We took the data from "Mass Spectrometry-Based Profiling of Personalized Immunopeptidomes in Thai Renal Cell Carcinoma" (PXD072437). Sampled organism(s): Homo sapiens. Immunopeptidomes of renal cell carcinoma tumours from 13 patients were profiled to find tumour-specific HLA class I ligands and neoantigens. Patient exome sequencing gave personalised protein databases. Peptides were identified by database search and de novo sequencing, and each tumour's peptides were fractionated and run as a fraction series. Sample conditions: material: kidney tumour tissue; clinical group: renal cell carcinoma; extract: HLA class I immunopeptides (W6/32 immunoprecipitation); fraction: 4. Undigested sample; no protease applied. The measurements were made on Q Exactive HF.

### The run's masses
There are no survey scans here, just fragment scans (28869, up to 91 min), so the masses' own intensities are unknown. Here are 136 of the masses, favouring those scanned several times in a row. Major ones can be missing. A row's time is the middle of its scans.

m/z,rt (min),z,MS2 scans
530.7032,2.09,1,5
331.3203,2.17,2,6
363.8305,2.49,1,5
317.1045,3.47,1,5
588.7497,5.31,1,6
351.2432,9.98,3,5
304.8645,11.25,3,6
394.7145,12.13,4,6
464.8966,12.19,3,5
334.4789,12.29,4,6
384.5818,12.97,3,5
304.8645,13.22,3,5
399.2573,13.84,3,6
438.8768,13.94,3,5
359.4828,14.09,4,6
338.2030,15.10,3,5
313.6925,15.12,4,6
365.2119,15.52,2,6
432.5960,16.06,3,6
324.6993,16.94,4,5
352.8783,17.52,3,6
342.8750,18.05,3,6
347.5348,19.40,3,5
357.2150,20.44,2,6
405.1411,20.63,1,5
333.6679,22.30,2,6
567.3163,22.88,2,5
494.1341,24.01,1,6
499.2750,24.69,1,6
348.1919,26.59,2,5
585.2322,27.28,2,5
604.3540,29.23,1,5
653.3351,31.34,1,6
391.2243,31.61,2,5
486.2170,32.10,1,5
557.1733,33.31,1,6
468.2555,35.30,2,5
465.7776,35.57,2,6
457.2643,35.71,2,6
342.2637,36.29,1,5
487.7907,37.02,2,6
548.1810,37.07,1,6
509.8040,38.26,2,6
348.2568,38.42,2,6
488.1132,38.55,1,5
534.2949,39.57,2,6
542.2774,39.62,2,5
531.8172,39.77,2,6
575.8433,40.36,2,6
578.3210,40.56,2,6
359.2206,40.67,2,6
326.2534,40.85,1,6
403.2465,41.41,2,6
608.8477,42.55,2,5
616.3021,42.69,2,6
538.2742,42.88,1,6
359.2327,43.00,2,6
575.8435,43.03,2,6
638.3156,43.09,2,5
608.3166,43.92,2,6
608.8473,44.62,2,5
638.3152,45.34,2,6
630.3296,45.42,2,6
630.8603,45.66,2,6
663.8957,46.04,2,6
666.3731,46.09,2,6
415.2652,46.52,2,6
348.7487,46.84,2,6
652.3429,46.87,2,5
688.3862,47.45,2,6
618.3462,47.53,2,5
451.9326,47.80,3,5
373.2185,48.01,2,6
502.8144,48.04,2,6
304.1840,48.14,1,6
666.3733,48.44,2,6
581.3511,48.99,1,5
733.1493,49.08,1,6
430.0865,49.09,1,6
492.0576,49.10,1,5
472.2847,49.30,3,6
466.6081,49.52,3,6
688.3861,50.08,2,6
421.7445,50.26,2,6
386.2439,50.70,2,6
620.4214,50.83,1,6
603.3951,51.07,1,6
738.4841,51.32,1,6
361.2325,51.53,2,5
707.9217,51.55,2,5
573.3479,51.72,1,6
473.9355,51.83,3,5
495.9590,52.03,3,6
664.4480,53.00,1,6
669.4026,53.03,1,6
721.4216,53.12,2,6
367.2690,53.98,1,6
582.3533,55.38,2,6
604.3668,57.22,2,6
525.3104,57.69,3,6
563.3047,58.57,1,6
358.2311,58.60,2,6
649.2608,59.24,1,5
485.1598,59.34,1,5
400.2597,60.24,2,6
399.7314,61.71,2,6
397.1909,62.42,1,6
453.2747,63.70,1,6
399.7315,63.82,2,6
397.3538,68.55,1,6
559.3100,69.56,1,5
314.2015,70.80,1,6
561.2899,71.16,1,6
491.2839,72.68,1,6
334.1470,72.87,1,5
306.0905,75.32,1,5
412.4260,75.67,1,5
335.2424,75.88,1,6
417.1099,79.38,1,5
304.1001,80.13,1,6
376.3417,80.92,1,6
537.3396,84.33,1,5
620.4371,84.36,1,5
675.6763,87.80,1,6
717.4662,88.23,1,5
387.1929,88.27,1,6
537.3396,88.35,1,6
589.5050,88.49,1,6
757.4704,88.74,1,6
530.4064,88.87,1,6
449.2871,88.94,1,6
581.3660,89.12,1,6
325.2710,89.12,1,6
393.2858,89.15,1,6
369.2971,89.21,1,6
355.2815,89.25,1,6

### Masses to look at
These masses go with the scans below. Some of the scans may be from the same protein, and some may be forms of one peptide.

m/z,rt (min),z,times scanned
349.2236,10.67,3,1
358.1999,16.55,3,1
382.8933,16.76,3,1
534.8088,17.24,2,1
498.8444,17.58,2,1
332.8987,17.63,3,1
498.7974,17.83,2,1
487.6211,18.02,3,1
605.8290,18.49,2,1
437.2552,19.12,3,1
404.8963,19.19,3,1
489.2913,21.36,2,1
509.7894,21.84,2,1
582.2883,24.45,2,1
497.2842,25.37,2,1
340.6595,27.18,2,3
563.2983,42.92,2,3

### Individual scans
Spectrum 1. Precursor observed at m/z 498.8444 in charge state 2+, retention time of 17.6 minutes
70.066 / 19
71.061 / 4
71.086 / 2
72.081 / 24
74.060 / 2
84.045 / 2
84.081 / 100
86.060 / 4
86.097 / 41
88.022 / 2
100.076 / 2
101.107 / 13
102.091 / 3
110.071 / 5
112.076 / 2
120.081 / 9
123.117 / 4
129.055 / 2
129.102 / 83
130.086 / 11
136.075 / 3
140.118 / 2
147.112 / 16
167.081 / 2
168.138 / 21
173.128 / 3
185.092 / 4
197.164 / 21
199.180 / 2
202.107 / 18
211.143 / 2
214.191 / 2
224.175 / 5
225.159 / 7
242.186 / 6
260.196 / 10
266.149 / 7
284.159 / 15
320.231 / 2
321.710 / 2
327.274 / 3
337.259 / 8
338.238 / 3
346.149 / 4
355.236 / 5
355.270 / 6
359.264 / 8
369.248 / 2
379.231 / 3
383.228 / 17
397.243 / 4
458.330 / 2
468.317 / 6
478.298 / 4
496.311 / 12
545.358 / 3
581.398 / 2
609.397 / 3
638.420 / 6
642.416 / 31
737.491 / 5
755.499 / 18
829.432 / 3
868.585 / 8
Fragment ions: {"imm(P)": 70.066, "imm(V)": 72.081, "imm(K-NH3)": 84.081, "imm(L/I)": 86.097, "a1": 101.107, "y1-H2O": 129.102, "y1-NH3": 130.086, "y1": 147.112, "a2": 214.191, "b2-H2O": 224.175, "b2-NH3": 225.159, "b2": 242.186, "y2": 260.196, "int. PSV-H2O": 266.149, "int. PSV": 284.159, "y6^2": 321.710, "a3": 327.274, "b3-H2O": 337.259, "b3": 355.270, "y3": 359.264, "b7^2": 369.248, "int. PSVV": 383.228, "int. LPSV": 397.243, "y4": 458.330, "int. PSVVL": 496.311, "y5": 545.358, "b6": 638.420, "y6": 642.416, "b7": 737.491, "y7": 755.499, "y8": 868.585}
Suggested sequence: KLLPSVVLK
Reliability: 0.99
Source protein: Proheparin-binding EGF-like growth factor (HBEGF, Q99075)

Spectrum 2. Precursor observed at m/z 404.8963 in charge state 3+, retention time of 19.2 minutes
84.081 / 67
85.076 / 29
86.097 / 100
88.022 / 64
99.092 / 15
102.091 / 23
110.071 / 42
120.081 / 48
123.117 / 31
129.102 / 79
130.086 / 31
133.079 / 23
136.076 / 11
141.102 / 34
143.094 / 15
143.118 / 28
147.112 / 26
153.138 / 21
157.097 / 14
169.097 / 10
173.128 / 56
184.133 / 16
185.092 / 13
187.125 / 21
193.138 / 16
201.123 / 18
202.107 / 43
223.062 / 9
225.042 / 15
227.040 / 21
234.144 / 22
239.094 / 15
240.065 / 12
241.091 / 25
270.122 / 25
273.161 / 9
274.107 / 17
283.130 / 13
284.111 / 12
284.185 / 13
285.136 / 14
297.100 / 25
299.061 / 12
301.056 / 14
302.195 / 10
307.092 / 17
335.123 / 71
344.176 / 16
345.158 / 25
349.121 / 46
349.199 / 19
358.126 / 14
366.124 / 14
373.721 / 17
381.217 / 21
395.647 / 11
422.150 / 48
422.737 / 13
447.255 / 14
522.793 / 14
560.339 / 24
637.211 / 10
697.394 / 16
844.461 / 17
Fragment ions: {"imm(K-NH3)": 84.081, "imm(L/I)": 86.097, "imm(H)": 110.071, "imm(F)": 120.081, "y1-H2O": 129.102, "y1-NH3": 130.086, "a2": 141.102, "y1": 147.112, "b2": 169.097, "y2": 234.144, "y6^2": 349.199, "y10^3": 381.217, "y7^2": 422.737, "y4": 447.255, "y9^2": 522.793, "y5": 560.339, "y6": 697.394, "y7": 844.461}
Suggested sequence: APSIFHLNVSK
Reliability: 0.99
Source protein: StAR-related lipid transfer protein 8 (STARD8, Q92502)

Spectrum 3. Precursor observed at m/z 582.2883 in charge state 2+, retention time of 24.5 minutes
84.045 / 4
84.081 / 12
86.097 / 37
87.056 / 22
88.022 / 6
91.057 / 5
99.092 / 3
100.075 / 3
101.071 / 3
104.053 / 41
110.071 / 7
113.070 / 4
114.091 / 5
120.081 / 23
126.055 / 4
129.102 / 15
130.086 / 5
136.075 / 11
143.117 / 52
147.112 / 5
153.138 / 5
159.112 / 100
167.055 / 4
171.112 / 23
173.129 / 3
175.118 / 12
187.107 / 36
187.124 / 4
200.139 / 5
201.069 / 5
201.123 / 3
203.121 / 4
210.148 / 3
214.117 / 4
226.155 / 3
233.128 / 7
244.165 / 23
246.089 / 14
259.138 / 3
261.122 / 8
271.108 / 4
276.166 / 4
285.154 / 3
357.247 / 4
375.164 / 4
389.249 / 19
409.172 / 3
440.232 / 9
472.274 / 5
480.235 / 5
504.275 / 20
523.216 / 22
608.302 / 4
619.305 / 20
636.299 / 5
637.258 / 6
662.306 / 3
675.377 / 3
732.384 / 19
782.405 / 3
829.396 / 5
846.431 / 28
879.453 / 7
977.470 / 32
Fragment ions: {"imm(L/I)": 86.097, "imm(N)": 87.056, "imm(M)": 104.053, "a2": 159.112, "y1": 175.118, "b2": 187.107, "int. MN": 246.089, "y2-NH3": 259.138, "y2": 276.166, "y3": 389.249, "y8-H2O^2": 480.235, "y4": 504.275, "y5": 619.305, "y6": 732.384, "y7-NH3": 829.396, "y7": 846.431, "y8": 977.470}
Suggested sequence: SVMNLDDLTR
Reliability: 0.99
Source protein: Guanylate cyclase soluble subunit beta-1 (GUCY1B1, Q02153)

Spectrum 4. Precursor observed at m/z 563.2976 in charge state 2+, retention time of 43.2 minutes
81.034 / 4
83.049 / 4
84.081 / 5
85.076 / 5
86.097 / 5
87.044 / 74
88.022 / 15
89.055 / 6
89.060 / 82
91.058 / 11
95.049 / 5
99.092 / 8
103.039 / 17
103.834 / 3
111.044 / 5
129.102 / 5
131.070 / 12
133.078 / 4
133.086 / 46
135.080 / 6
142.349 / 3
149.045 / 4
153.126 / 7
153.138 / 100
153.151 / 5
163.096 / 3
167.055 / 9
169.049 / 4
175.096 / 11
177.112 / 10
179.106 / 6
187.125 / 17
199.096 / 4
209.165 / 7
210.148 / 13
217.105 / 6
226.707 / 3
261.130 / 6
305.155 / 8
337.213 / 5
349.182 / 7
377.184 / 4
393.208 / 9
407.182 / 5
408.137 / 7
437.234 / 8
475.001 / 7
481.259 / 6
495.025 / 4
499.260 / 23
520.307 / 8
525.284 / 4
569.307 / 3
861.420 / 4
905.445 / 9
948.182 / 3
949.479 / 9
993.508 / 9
Fragment ions: -
Suggested sequence: not identified

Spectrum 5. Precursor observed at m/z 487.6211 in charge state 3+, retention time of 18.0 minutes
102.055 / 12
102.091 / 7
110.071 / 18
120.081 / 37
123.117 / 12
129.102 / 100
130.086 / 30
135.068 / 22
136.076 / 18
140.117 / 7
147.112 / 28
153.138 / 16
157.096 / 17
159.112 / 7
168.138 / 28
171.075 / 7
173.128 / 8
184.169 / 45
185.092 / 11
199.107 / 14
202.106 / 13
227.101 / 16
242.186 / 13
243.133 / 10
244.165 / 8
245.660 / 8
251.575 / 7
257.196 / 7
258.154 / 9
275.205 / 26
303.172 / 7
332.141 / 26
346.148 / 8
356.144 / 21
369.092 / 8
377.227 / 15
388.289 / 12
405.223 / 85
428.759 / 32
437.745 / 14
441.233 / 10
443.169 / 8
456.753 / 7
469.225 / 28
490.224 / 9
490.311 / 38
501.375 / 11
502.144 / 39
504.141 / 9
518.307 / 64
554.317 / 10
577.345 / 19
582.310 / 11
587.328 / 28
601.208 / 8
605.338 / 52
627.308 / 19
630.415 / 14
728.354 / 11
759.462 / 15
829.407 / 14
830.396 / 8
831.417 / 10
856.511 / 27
Fragment ions: {"imm(E)": 102.055, "imm(F)": 120.081, "y1-H2O": 129.102, "y1-NH3": 130.086, "y1": 147.112, "y2-H2O": 257.196, "b2": 258.154, "y2": 275.205, "b5^2": 303.172, "int. PEE": 356.144, "a3": 377.227, "y3": 388.289, "b3": 405.223, "y7^2": 428.759, "int. SPEE": 443.169, "int. PEEL": 469.225, "a4": 490.311, "y4": 501.375, "b4": 518.307, "a5": 577.345, "int. PEELI": 582.310, "b5-H2O": 587.328, "b5": 605.338, "y5": 630.415, "y6": 759.462, "y7": 856.511}
Suggested sequence: RTFISPEELIKK
Reliability: 0.99
Source protein: Rap guanine nucleotide exchange factor 1 (RAPGEF1, Q13905)

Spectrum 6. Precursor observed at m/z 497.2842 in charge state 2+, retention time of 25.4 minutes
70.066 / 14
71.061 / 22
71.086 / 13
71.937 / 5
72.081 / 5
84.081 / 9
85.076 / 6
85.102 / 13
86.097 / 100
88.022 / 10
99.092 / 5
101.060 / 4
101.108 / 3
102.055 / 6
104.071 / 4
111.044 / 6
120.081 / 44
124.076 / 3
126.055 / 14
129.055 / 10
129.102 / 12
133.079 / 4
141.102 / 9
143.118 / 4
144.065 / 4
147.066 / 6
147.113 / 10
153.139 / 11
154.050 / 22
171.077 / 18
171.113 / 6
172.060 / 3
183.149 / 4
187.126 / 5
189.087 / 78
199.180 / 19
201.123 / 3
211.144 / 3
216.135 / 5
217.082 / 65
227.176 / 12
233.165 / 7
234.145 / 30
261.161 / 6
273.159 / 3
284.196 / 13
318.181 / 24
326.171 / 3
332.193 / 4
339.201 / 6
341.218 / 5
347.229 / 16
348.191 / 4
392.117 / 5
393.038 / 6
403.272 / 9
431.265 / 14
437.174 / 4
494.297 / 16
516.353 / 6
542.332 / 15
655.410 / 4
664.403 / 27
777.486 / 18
Fragment ions: {"imm(K-NH3)": 84.081, "imm(L/I)": 86.097, "imm(K)": 101.108, "imm(F)": 120.081, "int. LG-CO": 143.118, "int. LG": 171.113, "a2": 189.087, "y2-H2O": 216.135, "b2": 217.082, "int. IF-CO": 233.165, "y2": 234.145, "int. IF": 261.161, "int. LGI": 284.196, "int. GIF": 318.181, "y3": 347.229, "int. LGIF": 431.265, "y4": 494.297, "y6": 664.403, "y7": 777.486}
Suggested sequence: TDLGIFIKS
Reliability: 0.99
Source protein: Partitioning defective 3 homolog B (PARD3B, Q8TEW8)

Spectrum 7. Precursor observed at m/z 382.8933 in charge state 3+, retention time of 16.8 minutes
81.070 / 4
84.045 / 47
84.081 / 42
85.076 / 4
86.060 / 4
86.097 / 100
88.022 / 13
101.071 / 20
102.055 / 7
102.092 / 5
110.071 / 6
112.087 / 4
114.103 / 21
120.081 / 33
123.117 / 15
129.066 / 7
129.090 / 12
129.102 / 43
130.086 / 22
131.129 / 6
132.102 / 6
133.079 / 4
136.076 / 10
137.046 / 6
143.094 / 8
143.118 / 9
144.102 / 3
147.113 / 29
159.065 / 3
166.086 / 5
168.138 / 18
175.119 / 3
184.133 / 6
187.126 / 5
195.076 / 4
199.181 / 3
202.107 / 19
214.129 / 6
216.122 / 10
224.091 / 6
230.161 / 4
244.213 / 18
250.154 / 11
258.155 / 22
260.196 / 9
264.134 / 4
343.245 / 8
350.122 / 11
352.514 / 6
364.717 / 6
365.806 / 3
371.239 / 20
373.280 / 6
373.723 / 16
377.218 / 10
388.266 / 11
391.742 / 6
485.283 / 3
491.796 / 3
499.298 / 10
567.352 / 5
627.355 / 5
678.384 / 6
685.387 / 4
Fragment ions: {"imm(Q-NH3)": 84.045, "imm(K-NH3)": 84.081, "imm(L/I)": 86.097, "imm(Q)": 101.071, "imm(R-NH3)": 112.087, "y1-H2O": 129.102, "y1-NH3": 130.086, "y1": 147.113, "a2": 230.161, "b4^2": 250.154, "b2": 258.155, "y2": 260.196, "a3": 343.245, "b3": 371.239, "y3": 373.280, "prec-NH3^3": 377.218, "b4": 499.298, "b5": 627.355}
Suggested sequence: RTLQQM[+15.9949]LLK
Reliability: 0.99
Source protein: Inositol 1,4,5-trisphosphate-gated calcium channel ITPR3 (ITPR3, Q14573)

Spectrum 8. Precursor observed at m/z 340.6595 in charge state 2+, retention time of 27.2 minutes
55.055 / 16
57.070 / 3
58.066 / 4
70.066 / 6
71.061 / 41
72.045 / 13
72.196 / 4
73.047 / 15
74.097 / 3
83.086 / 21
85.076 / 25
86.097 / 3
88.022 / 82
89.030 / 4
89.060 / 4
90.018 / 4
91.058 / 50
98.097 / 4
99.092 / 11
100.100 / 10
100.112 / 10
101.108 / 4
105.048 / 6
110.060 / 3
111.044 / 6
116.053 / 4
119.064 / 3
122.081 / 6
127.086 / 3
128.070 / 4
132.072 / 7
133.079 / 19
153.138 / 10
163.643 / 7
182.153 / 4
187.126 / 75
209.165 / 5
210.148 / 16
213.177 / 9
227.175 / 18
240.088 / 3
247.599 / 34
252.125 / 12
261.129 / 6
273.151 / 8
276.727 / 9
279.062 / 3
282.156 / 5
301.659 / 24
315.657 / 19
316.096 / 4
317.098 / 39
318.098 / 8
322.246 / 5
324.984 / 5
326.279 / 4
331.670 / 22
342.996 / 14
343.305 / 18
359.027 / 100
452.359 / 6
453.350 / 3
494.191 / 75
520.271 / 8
Fragment ions: -
Suggested sequence: none found

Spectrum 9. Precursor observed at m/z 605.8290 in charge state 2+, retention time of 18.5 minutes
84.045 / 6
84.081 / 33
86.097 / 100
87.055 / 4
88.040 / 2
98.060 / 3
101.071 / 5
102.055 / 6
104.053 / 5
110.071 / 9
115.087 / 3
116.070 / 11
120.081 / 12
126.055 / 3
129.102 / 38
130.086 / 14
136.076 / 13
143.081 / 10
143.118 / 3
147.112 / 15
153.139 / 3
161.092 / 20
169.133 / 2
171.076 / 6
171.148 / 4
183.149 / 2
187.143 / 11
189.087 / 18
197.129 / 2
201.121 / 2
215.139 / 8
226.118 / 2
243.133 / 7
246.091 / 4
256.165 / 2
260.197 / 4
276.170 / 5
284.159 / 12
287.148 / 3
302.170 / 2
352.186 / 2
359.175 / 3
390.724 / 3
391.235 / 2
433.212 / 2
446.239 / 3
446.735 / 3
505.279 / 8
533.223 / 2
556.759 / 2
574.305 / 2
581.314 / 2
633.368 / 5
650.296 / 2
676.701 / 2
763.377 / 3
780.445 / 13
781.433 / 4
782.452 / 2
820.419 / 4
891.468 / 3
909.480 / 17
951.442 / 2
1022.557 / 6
Fragment ions: {"imm(E-H2O)": 84.045, "imm(K-NH3)": 84.081, "imm(L/I)": 86.097, "imm(N)": 87.055, "imm(E)": 102.055, "imm(M)": 104.053, "imm(F)": 120.081, "y1-H2O": 129.102, "y1-NH3": 130.086, "y1": 147.112, "a2": 161.092, "b2-H2O": 171.076, "int. TI-CO": 187.143, "b2": 189.087, "int. TI-H2O": 197.129, "int. TI": 215.139, "int. IE": 243.133, "int. NM": 246.091, "y2": 260.197, "int. FK": 276.170, "b3-H2O": 284.159, "b3": 302.170, "int. NML": 359.175, "y6^2": 390.724, "y3": 391.235, "y7-H2O^2": 446.239, "y7-NH3^2": 446.735, "y4": 505.279, "y5": 633.368, "y6": 780.445, "b7": 820.419, "y7-H2O": 891.468, "y7": 909.480, "b8": 951.442, "y8": 1022.557}
Suggested sequence: STIEFKNMLK
Reliability: 0.99
Source protein: Regulation of nuclear pre-mRNA domain-containing protein 2 (RPRD2, Q5VT52)

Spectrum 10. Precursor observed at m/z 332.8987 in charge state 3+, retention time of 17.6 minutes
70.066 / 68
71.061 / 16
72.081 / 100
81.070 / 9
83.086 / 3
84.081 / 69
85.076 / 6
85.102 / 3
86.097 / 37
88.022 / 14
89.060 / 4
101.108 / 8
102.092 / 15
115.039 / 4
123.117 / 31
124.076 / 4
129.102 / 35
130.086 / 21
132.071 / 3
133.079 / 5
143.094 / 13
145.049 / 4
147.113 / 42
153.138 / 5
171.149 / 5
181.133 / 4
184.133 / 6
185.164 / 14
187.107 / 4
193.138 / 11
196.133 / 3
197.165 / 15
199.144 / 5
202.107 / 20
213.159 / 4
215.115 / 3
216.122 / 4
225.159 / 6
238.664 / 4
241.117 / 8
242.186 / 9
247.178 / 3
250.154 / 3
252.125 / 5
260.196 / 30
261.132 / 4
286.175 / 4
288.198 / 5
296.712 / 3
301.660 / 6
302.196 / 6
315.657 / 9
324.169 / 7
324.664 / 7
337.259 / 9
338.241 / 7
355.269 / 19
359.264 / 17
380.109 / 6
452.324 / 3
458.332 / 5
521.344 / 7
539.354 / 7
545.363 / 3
Same neutral mass as scan 1, in a different charge state and at about the same time. The peaks in common include that scan's b2, b3, y1, y2, y3, y4 and y5.
Fragment ions: {"imm(P)": 70.066, "imm(V)": 72.081, "imm(K-NH3)": 84.081, "imm(L/I)": 86.097, "a1": 101.108, "y1-H2O": 129.102, "y1-NH3": 130.086, "y1": 147.113, "int. VV-CO": 171.149, "int. VL-CO": 185.164, "int. SV": 187.107, "int. VV": 199.144, "int. VL": 213.159, "b2-NH3": 225.159, "b2": 242.186, "y2": 260.196, "int. SVV": 286.175, "b3-H2O": 337.259, "b3-NH3": 338.241, "b3": 355.269, "y3": 359.264, "b4": 452.324, "y4": 458.332, "b5-H2O": 521.344, "b5": 539.354, "y5": 545.363}
Suggested sequence: KLLPSVVLK
Reliability: 0.99
Source protein: Proheparin-binding EGF-like growth factor (HBEGF, Q99075)

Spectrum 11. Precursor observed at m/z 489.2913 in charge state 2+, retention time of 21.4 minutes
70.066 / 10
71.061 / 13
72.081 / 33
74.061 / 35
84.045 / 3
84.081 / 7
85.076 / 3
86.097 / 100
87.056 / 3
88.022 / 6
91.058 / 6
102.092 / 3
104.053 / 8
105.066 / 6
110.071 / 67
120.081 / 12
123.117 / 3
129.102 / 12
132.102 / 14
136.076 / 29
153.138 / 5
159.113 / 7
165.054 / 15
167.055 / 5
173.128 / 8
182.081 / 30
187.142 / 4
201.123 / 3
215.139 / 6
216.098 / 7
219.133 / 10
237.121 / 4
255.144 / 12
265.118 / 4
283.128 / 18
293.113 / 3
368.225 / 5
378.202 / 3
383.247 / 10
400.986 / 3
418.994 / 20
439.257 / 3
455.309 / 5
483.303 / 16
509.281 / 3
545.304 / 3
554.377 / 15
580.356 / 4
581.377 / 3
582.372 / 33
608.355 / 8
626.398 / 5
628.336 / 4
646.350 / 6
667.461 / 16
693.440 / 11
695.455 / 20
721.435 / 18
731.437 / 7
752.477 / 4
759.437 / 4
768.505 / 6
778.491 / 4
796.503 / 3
Fragment ions: {"imm(V)": 72.081, "imm(T)": 74.061, "imm(L/I)": 86.097, "imm(Y)": 136.076, "y1": 182.081, "y2-H2O": 265.118, "y2": 283.128, "y3-H2O": 378.202, "a5": 455.309, "b5": 483.303, "a6": 554.377, "b6": 582.372, "a7": 667.461, "b7": 695.455, "a8": 768.505, "b8-H2O": 778.491, "b8": 796.503}
Suggested sequence: ARAALVLTY
Reliability: 0.99
Source protein: Extracellular matrix protein 1 (ECM1, Q16610)

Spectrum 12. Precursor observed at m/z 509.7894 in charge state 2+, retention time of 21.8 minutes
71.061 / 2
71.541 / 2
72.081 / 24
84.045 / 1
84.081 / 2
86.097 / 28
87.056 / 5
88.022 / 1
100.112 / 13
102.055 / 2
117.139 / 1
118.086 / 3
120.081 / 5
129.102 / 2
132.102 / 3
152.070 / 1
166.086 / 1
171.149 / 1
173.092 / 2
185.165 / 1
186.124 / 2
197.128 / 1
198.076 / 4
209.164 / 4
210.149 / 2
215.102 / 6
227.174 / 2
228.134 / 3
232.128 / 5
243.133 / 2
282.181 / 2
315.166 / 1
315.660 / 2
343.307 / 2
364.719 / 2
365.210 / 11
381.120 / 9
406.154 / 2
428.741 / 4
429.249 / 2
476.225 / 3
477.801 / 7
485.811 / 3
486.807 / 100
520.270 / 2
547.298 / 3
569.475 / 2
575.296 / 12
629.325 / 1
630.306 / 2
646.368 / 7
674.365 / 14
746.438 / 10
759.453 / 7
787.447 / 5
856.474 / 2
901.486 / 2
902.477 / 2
Fragment ions: {"imm(V)": 72.081, "imm(L/I)": 86.097, "imm(N)": 87.056, "y1": 118.086, "y2-NH3": 215.102, "y2": 232.128, "b4": 476.225, "a5": 547.298, "b5": 575.296, "a6": 646.368, "b6": 674.365, "a7": 759.453, "b7": 787.447, "b8": 901.486}
Suggested sequence: RTSMVVLNV
Reliability: 0.95
Source protein: Supervillin (SVIL, O95425)

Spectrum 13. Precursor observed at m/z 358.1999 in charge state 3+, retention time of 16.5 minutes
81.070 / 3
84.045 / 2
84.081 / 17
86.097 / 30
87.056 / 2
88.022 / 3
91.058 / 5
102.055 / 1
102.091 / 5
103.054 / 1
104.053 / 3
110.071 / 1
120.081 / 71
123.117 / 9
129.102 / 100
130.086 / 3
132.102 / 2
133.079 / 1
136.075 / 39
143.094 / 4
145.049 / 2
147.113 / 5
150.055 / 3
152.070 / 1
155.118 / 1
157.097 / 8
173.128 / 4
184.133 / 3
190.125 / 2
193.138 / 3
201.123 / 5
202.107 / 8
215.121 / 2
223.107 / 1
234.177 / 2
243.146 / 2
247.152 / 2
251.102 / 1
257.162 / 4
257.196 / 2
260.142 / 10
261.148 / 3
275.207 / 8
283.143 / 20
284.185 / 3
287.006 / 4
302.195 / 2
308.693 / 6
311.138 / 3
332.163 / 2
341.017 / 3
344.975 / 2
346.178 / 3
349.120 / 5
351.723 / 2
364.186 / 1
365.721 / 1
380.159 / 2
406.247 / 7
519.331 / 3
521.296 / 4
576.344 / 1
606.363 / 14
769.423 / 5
Fragment ions: {"imm(K-NH3)": 84.081, "imm(L/I)": 86.097, "imm(M)": 104.053, "imm(F)": 120.081, "a2": 129.102, "y1-NH3": 130.086, "imm(Y)": 136.075, "y1": 147.113, "b2": 157.097, "int. SI-CO": 173.128, "int. SI": 201.123, "int. YS-CO": 223.107, "int. YS": 251.102, "y2-H2O": 257.196, "int. MK": 260.142, "int. MK+i": 261.148, "y2": 275.207, "int. FY-CO": 283.143, "int. FY": 311.138, "int. SIM": 332.163, "int. YSI-H2O": 346.178, "int. YSI": 364.186, "y3": 406.247, "y4": 519.331, "y5": 606.363, "y6": 769.423}
Suggested sequence: GVFYSIMKK
Reliability: 0.99
Source protein: Deubiquitinating protein VCPIP1 (VCPIP1, Q96JH7)

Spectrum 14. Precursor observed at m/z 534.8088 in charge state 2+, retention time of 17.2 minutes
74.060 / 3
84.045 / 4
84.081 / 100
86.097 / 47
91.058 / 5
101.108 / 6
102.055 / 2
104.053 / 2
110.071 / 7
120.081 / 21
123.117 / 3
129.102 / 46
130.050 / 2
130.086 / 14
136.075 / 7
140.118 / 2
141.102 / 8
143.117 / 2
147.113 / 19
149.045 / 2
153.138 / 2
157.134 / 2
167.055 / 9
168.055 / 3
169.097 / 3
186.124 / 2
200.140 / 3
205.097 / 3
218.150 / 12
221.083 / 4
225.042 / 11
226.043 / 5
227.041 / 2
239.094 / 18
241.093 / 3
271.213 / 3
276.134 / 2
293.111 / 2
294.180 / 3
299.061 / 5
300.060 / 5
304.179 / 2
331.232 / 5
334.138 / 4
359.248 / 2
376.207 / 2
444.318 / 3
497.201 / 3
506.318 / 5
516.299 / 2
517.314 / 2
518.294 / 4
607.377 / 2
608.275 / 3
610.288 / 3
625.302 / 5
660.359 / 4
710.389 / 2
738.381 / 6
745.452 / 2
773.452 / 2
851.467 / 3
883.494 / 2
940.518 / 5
Fragment ions: {"imm(E-H2O)": 84.045, "imm(K-NH3)": 84.081, "imm(L/I)": 86.097, "a1": 101.108, "imm(E)": 102.055, "imm(F)": 120.081, "y1-H2O": 129.102, "y1-NH3": 130.086, "imm(Y)": 136.075, "y1": 147.113, "b2-NH3": 169.097, "b2": 186.124, "y2-H2O": 200.140, "y2": 218.150, "y3": 331.232, "int. GFE": 334.138, "y4": 444.318, "int. GFEY": 497.201, "y5": 607.377, "b5-NH3": 608.275, "b5": 625.302, "a6": 710.389, "b6": 738.381, "b7": 851.467, "y7": 883.494, "y8": 940.518}
Suggested sequence: KGFEYILAK
Reliability: 0.99
Source protein: PRELI domain-containing protein 1, mitochondrial (PRELID1, Q9Y255)

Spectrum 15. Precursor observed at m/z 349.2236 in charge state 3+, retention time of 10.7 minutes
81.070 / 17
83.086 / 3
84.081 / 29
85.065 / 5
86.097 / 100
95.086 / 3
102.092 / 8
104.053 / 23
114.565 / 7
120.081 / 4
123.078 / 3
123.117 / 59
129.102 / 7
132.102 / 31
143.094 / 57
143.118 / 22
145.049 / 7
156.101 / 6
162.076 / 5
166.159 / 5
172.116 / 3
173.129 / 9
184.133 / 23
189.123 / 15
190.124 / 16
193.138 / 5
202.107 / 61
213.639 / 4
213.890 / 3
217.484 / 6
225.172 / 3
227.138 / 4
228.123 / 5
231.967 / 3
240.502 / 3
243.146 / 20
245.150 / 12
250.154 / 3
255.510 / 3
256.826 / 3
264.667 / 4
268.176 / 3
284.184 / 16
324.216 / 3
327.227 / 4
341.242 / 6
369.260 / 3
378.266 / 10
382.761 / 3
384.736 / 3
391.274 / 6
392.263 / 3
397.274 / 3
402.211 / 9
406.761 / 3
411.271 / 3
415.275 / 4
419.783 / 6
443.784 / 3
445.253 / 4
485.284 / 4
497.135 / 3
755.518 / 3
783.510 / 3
Fragment ions: {"imm(K-NH3)": 84.081, "imm(L/I)": 86.097, "imm(M)": 104.053, "y1": 132.102, "y2": 189.123, "b2-NH3": 268.176}
Suggested sequence: KRLKSIMGL
Reliability: 0.90
Source protein: Sec1 family domain-containing protein 1 (SCFD1, Q8WVM8)

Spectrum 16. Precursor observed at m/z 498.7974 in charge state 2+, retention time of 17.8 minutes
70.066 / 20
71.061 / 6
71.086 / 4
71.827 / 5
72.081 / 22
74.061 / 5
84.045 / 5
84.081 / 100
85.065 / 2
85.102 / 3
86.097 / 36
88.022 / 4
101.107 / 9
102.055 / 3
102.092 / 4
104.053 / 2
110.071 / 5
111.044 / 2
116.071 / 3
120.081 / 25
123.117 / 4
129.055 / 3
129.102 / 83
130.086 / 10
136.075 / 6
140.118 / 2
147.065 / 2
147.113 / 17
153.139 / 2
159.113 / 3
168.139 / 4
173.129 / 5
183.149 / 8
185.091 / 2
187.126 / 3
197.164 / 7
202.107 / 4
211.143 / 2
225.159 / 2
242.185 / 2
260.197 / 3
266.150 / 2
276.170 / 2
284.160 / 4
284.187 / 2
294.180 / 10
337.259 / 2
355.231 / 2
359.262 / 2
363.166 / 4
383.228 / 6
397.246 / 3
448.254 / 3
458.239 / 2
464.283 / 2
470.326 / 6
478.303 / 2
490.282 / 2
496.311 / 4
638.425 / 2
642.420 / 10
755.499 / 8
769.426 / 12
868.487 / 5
Fragment ions: {"imm(V)": 72.081, "imm(T)": 74.061, "imm(K-NH3)": 84.081, "imm(L/I)": 86.097, "a1": 101.107, "imm(F)": 120.081, "y1-H2O": 129.102, "y1-NH3": 130.086, "y1": 147.113, "b2-NH3": 211.143, "y2-H2O": 276.170, "y2": 294.180, "int. GTFG": 363.166, "y4": 464.283, "prec-NH3^2": 490.282, "y7": 769.426, "y8": 868.487}
Suggested sequence: KVGTFGIFK
Reliability: 0.99
Source protein: RAB6A-GEF complex partner protein 2 (RGP1, Q92546)

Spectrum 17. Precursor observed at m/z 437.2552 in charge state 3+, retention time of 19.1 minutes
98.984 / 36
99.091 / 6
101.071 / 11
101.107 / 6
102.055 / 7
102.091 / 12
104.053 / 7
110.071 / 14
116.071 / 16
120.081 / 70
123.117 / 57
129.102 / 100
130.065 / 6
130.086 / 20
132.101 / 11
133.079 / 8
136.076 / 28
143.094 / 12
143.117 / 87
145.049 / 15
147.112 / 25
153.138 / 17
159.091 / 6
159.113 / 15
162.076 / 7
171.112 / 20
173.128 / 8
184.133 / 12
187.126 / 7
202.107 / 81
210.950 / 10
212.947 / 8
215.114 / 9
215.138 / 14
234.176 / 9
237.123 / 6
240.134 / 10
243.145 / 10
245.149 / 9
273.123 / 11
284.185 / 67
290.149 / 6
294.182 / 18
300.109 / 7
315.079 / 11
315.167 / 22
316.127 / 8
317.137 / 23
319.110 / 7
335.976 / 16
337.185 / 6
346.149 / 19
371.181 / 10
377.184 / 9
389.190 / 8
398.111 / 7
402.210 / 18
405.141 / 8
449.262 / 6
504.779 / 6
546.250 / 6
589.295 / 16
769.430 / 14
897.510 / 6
Fragment ions: {"imm(K)": 101.107, "imm(E)": 102.055, "imm(F)": 120.081, "y1-H2O": 129.102, "y1-NH3": 130.086, "imm(Y)": 136.076, "a2": 143.117, "y1": 147.112, "b2": 171.112, "y2": 294.182, "int. YNV": 377.184, "y7^2": 449.262, "y8-H2O^2": 504.779, "y6": 769.430, "y7": 897.510}
Suggested sequence: AVLEKYNVVFK
Reliability: 0.99
Source protein: Gamma-tubulin complex component 4 (TUBGCP4, Q9UGJ1)

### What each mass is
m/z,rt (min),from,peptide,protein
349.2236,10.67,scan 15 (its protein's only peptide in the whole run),KRLKSIMGL,SCFD1 (rests on one peptide)
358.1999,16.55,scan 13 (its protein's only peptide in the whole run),GVFYSIMKK,VCPIP1 (rests on one peptide)
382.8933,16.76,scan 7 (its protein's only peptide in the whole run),RTLQQM[+15.9949]LLK,ITPR3 (rests on one peptide)
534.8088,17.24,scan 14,KGFEYILAK,PRELID1
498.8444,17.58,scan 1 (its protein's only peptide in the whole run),KLLPSVVLK,HBEGF (rests on one peptide)
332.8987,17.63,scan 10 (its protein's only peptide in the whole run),KLLPSVVLK,HBEGF (rests on one peptide)
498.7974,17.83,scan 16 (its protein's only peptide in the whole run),KVGTFGIFK,RGP1 (rests on one peptide)
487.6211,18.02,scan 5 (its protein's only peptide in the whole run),RTFISPEELIKK,RAPGEF1 (rests on one peptide)
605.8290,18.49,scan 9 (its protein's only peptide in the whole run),STIEFKNMLK,RPRD2 (rests on one peptide)
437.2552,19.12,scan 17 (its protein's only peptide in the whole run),AVLEKYNVVFK,TUBGCP4 (rests on one peptide)
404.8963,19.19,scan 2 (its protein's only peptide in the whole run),APSIFHLNVSK,STARD8 (rests on one peptide)
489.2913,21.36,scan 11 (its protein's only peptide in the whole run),ARAALVLTY,ECM1 (rests on one peptide)
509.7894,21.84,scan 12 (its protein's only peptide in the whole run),RTSMVVLNV,SVIL (rests on one peptide)
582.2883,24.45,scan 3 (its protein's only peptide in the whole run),SVMNLDDLTR,GUCY1B1 (rests on one peptide)
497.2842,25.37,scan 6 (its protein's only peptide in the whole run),TDLGIFIKS,PARD3B (rests on one peptide)
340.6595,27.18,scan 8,no label,-
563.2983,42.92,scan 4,"probably an ethoxylated polymer, one of a series 44.026 Da apart in neutral mass",-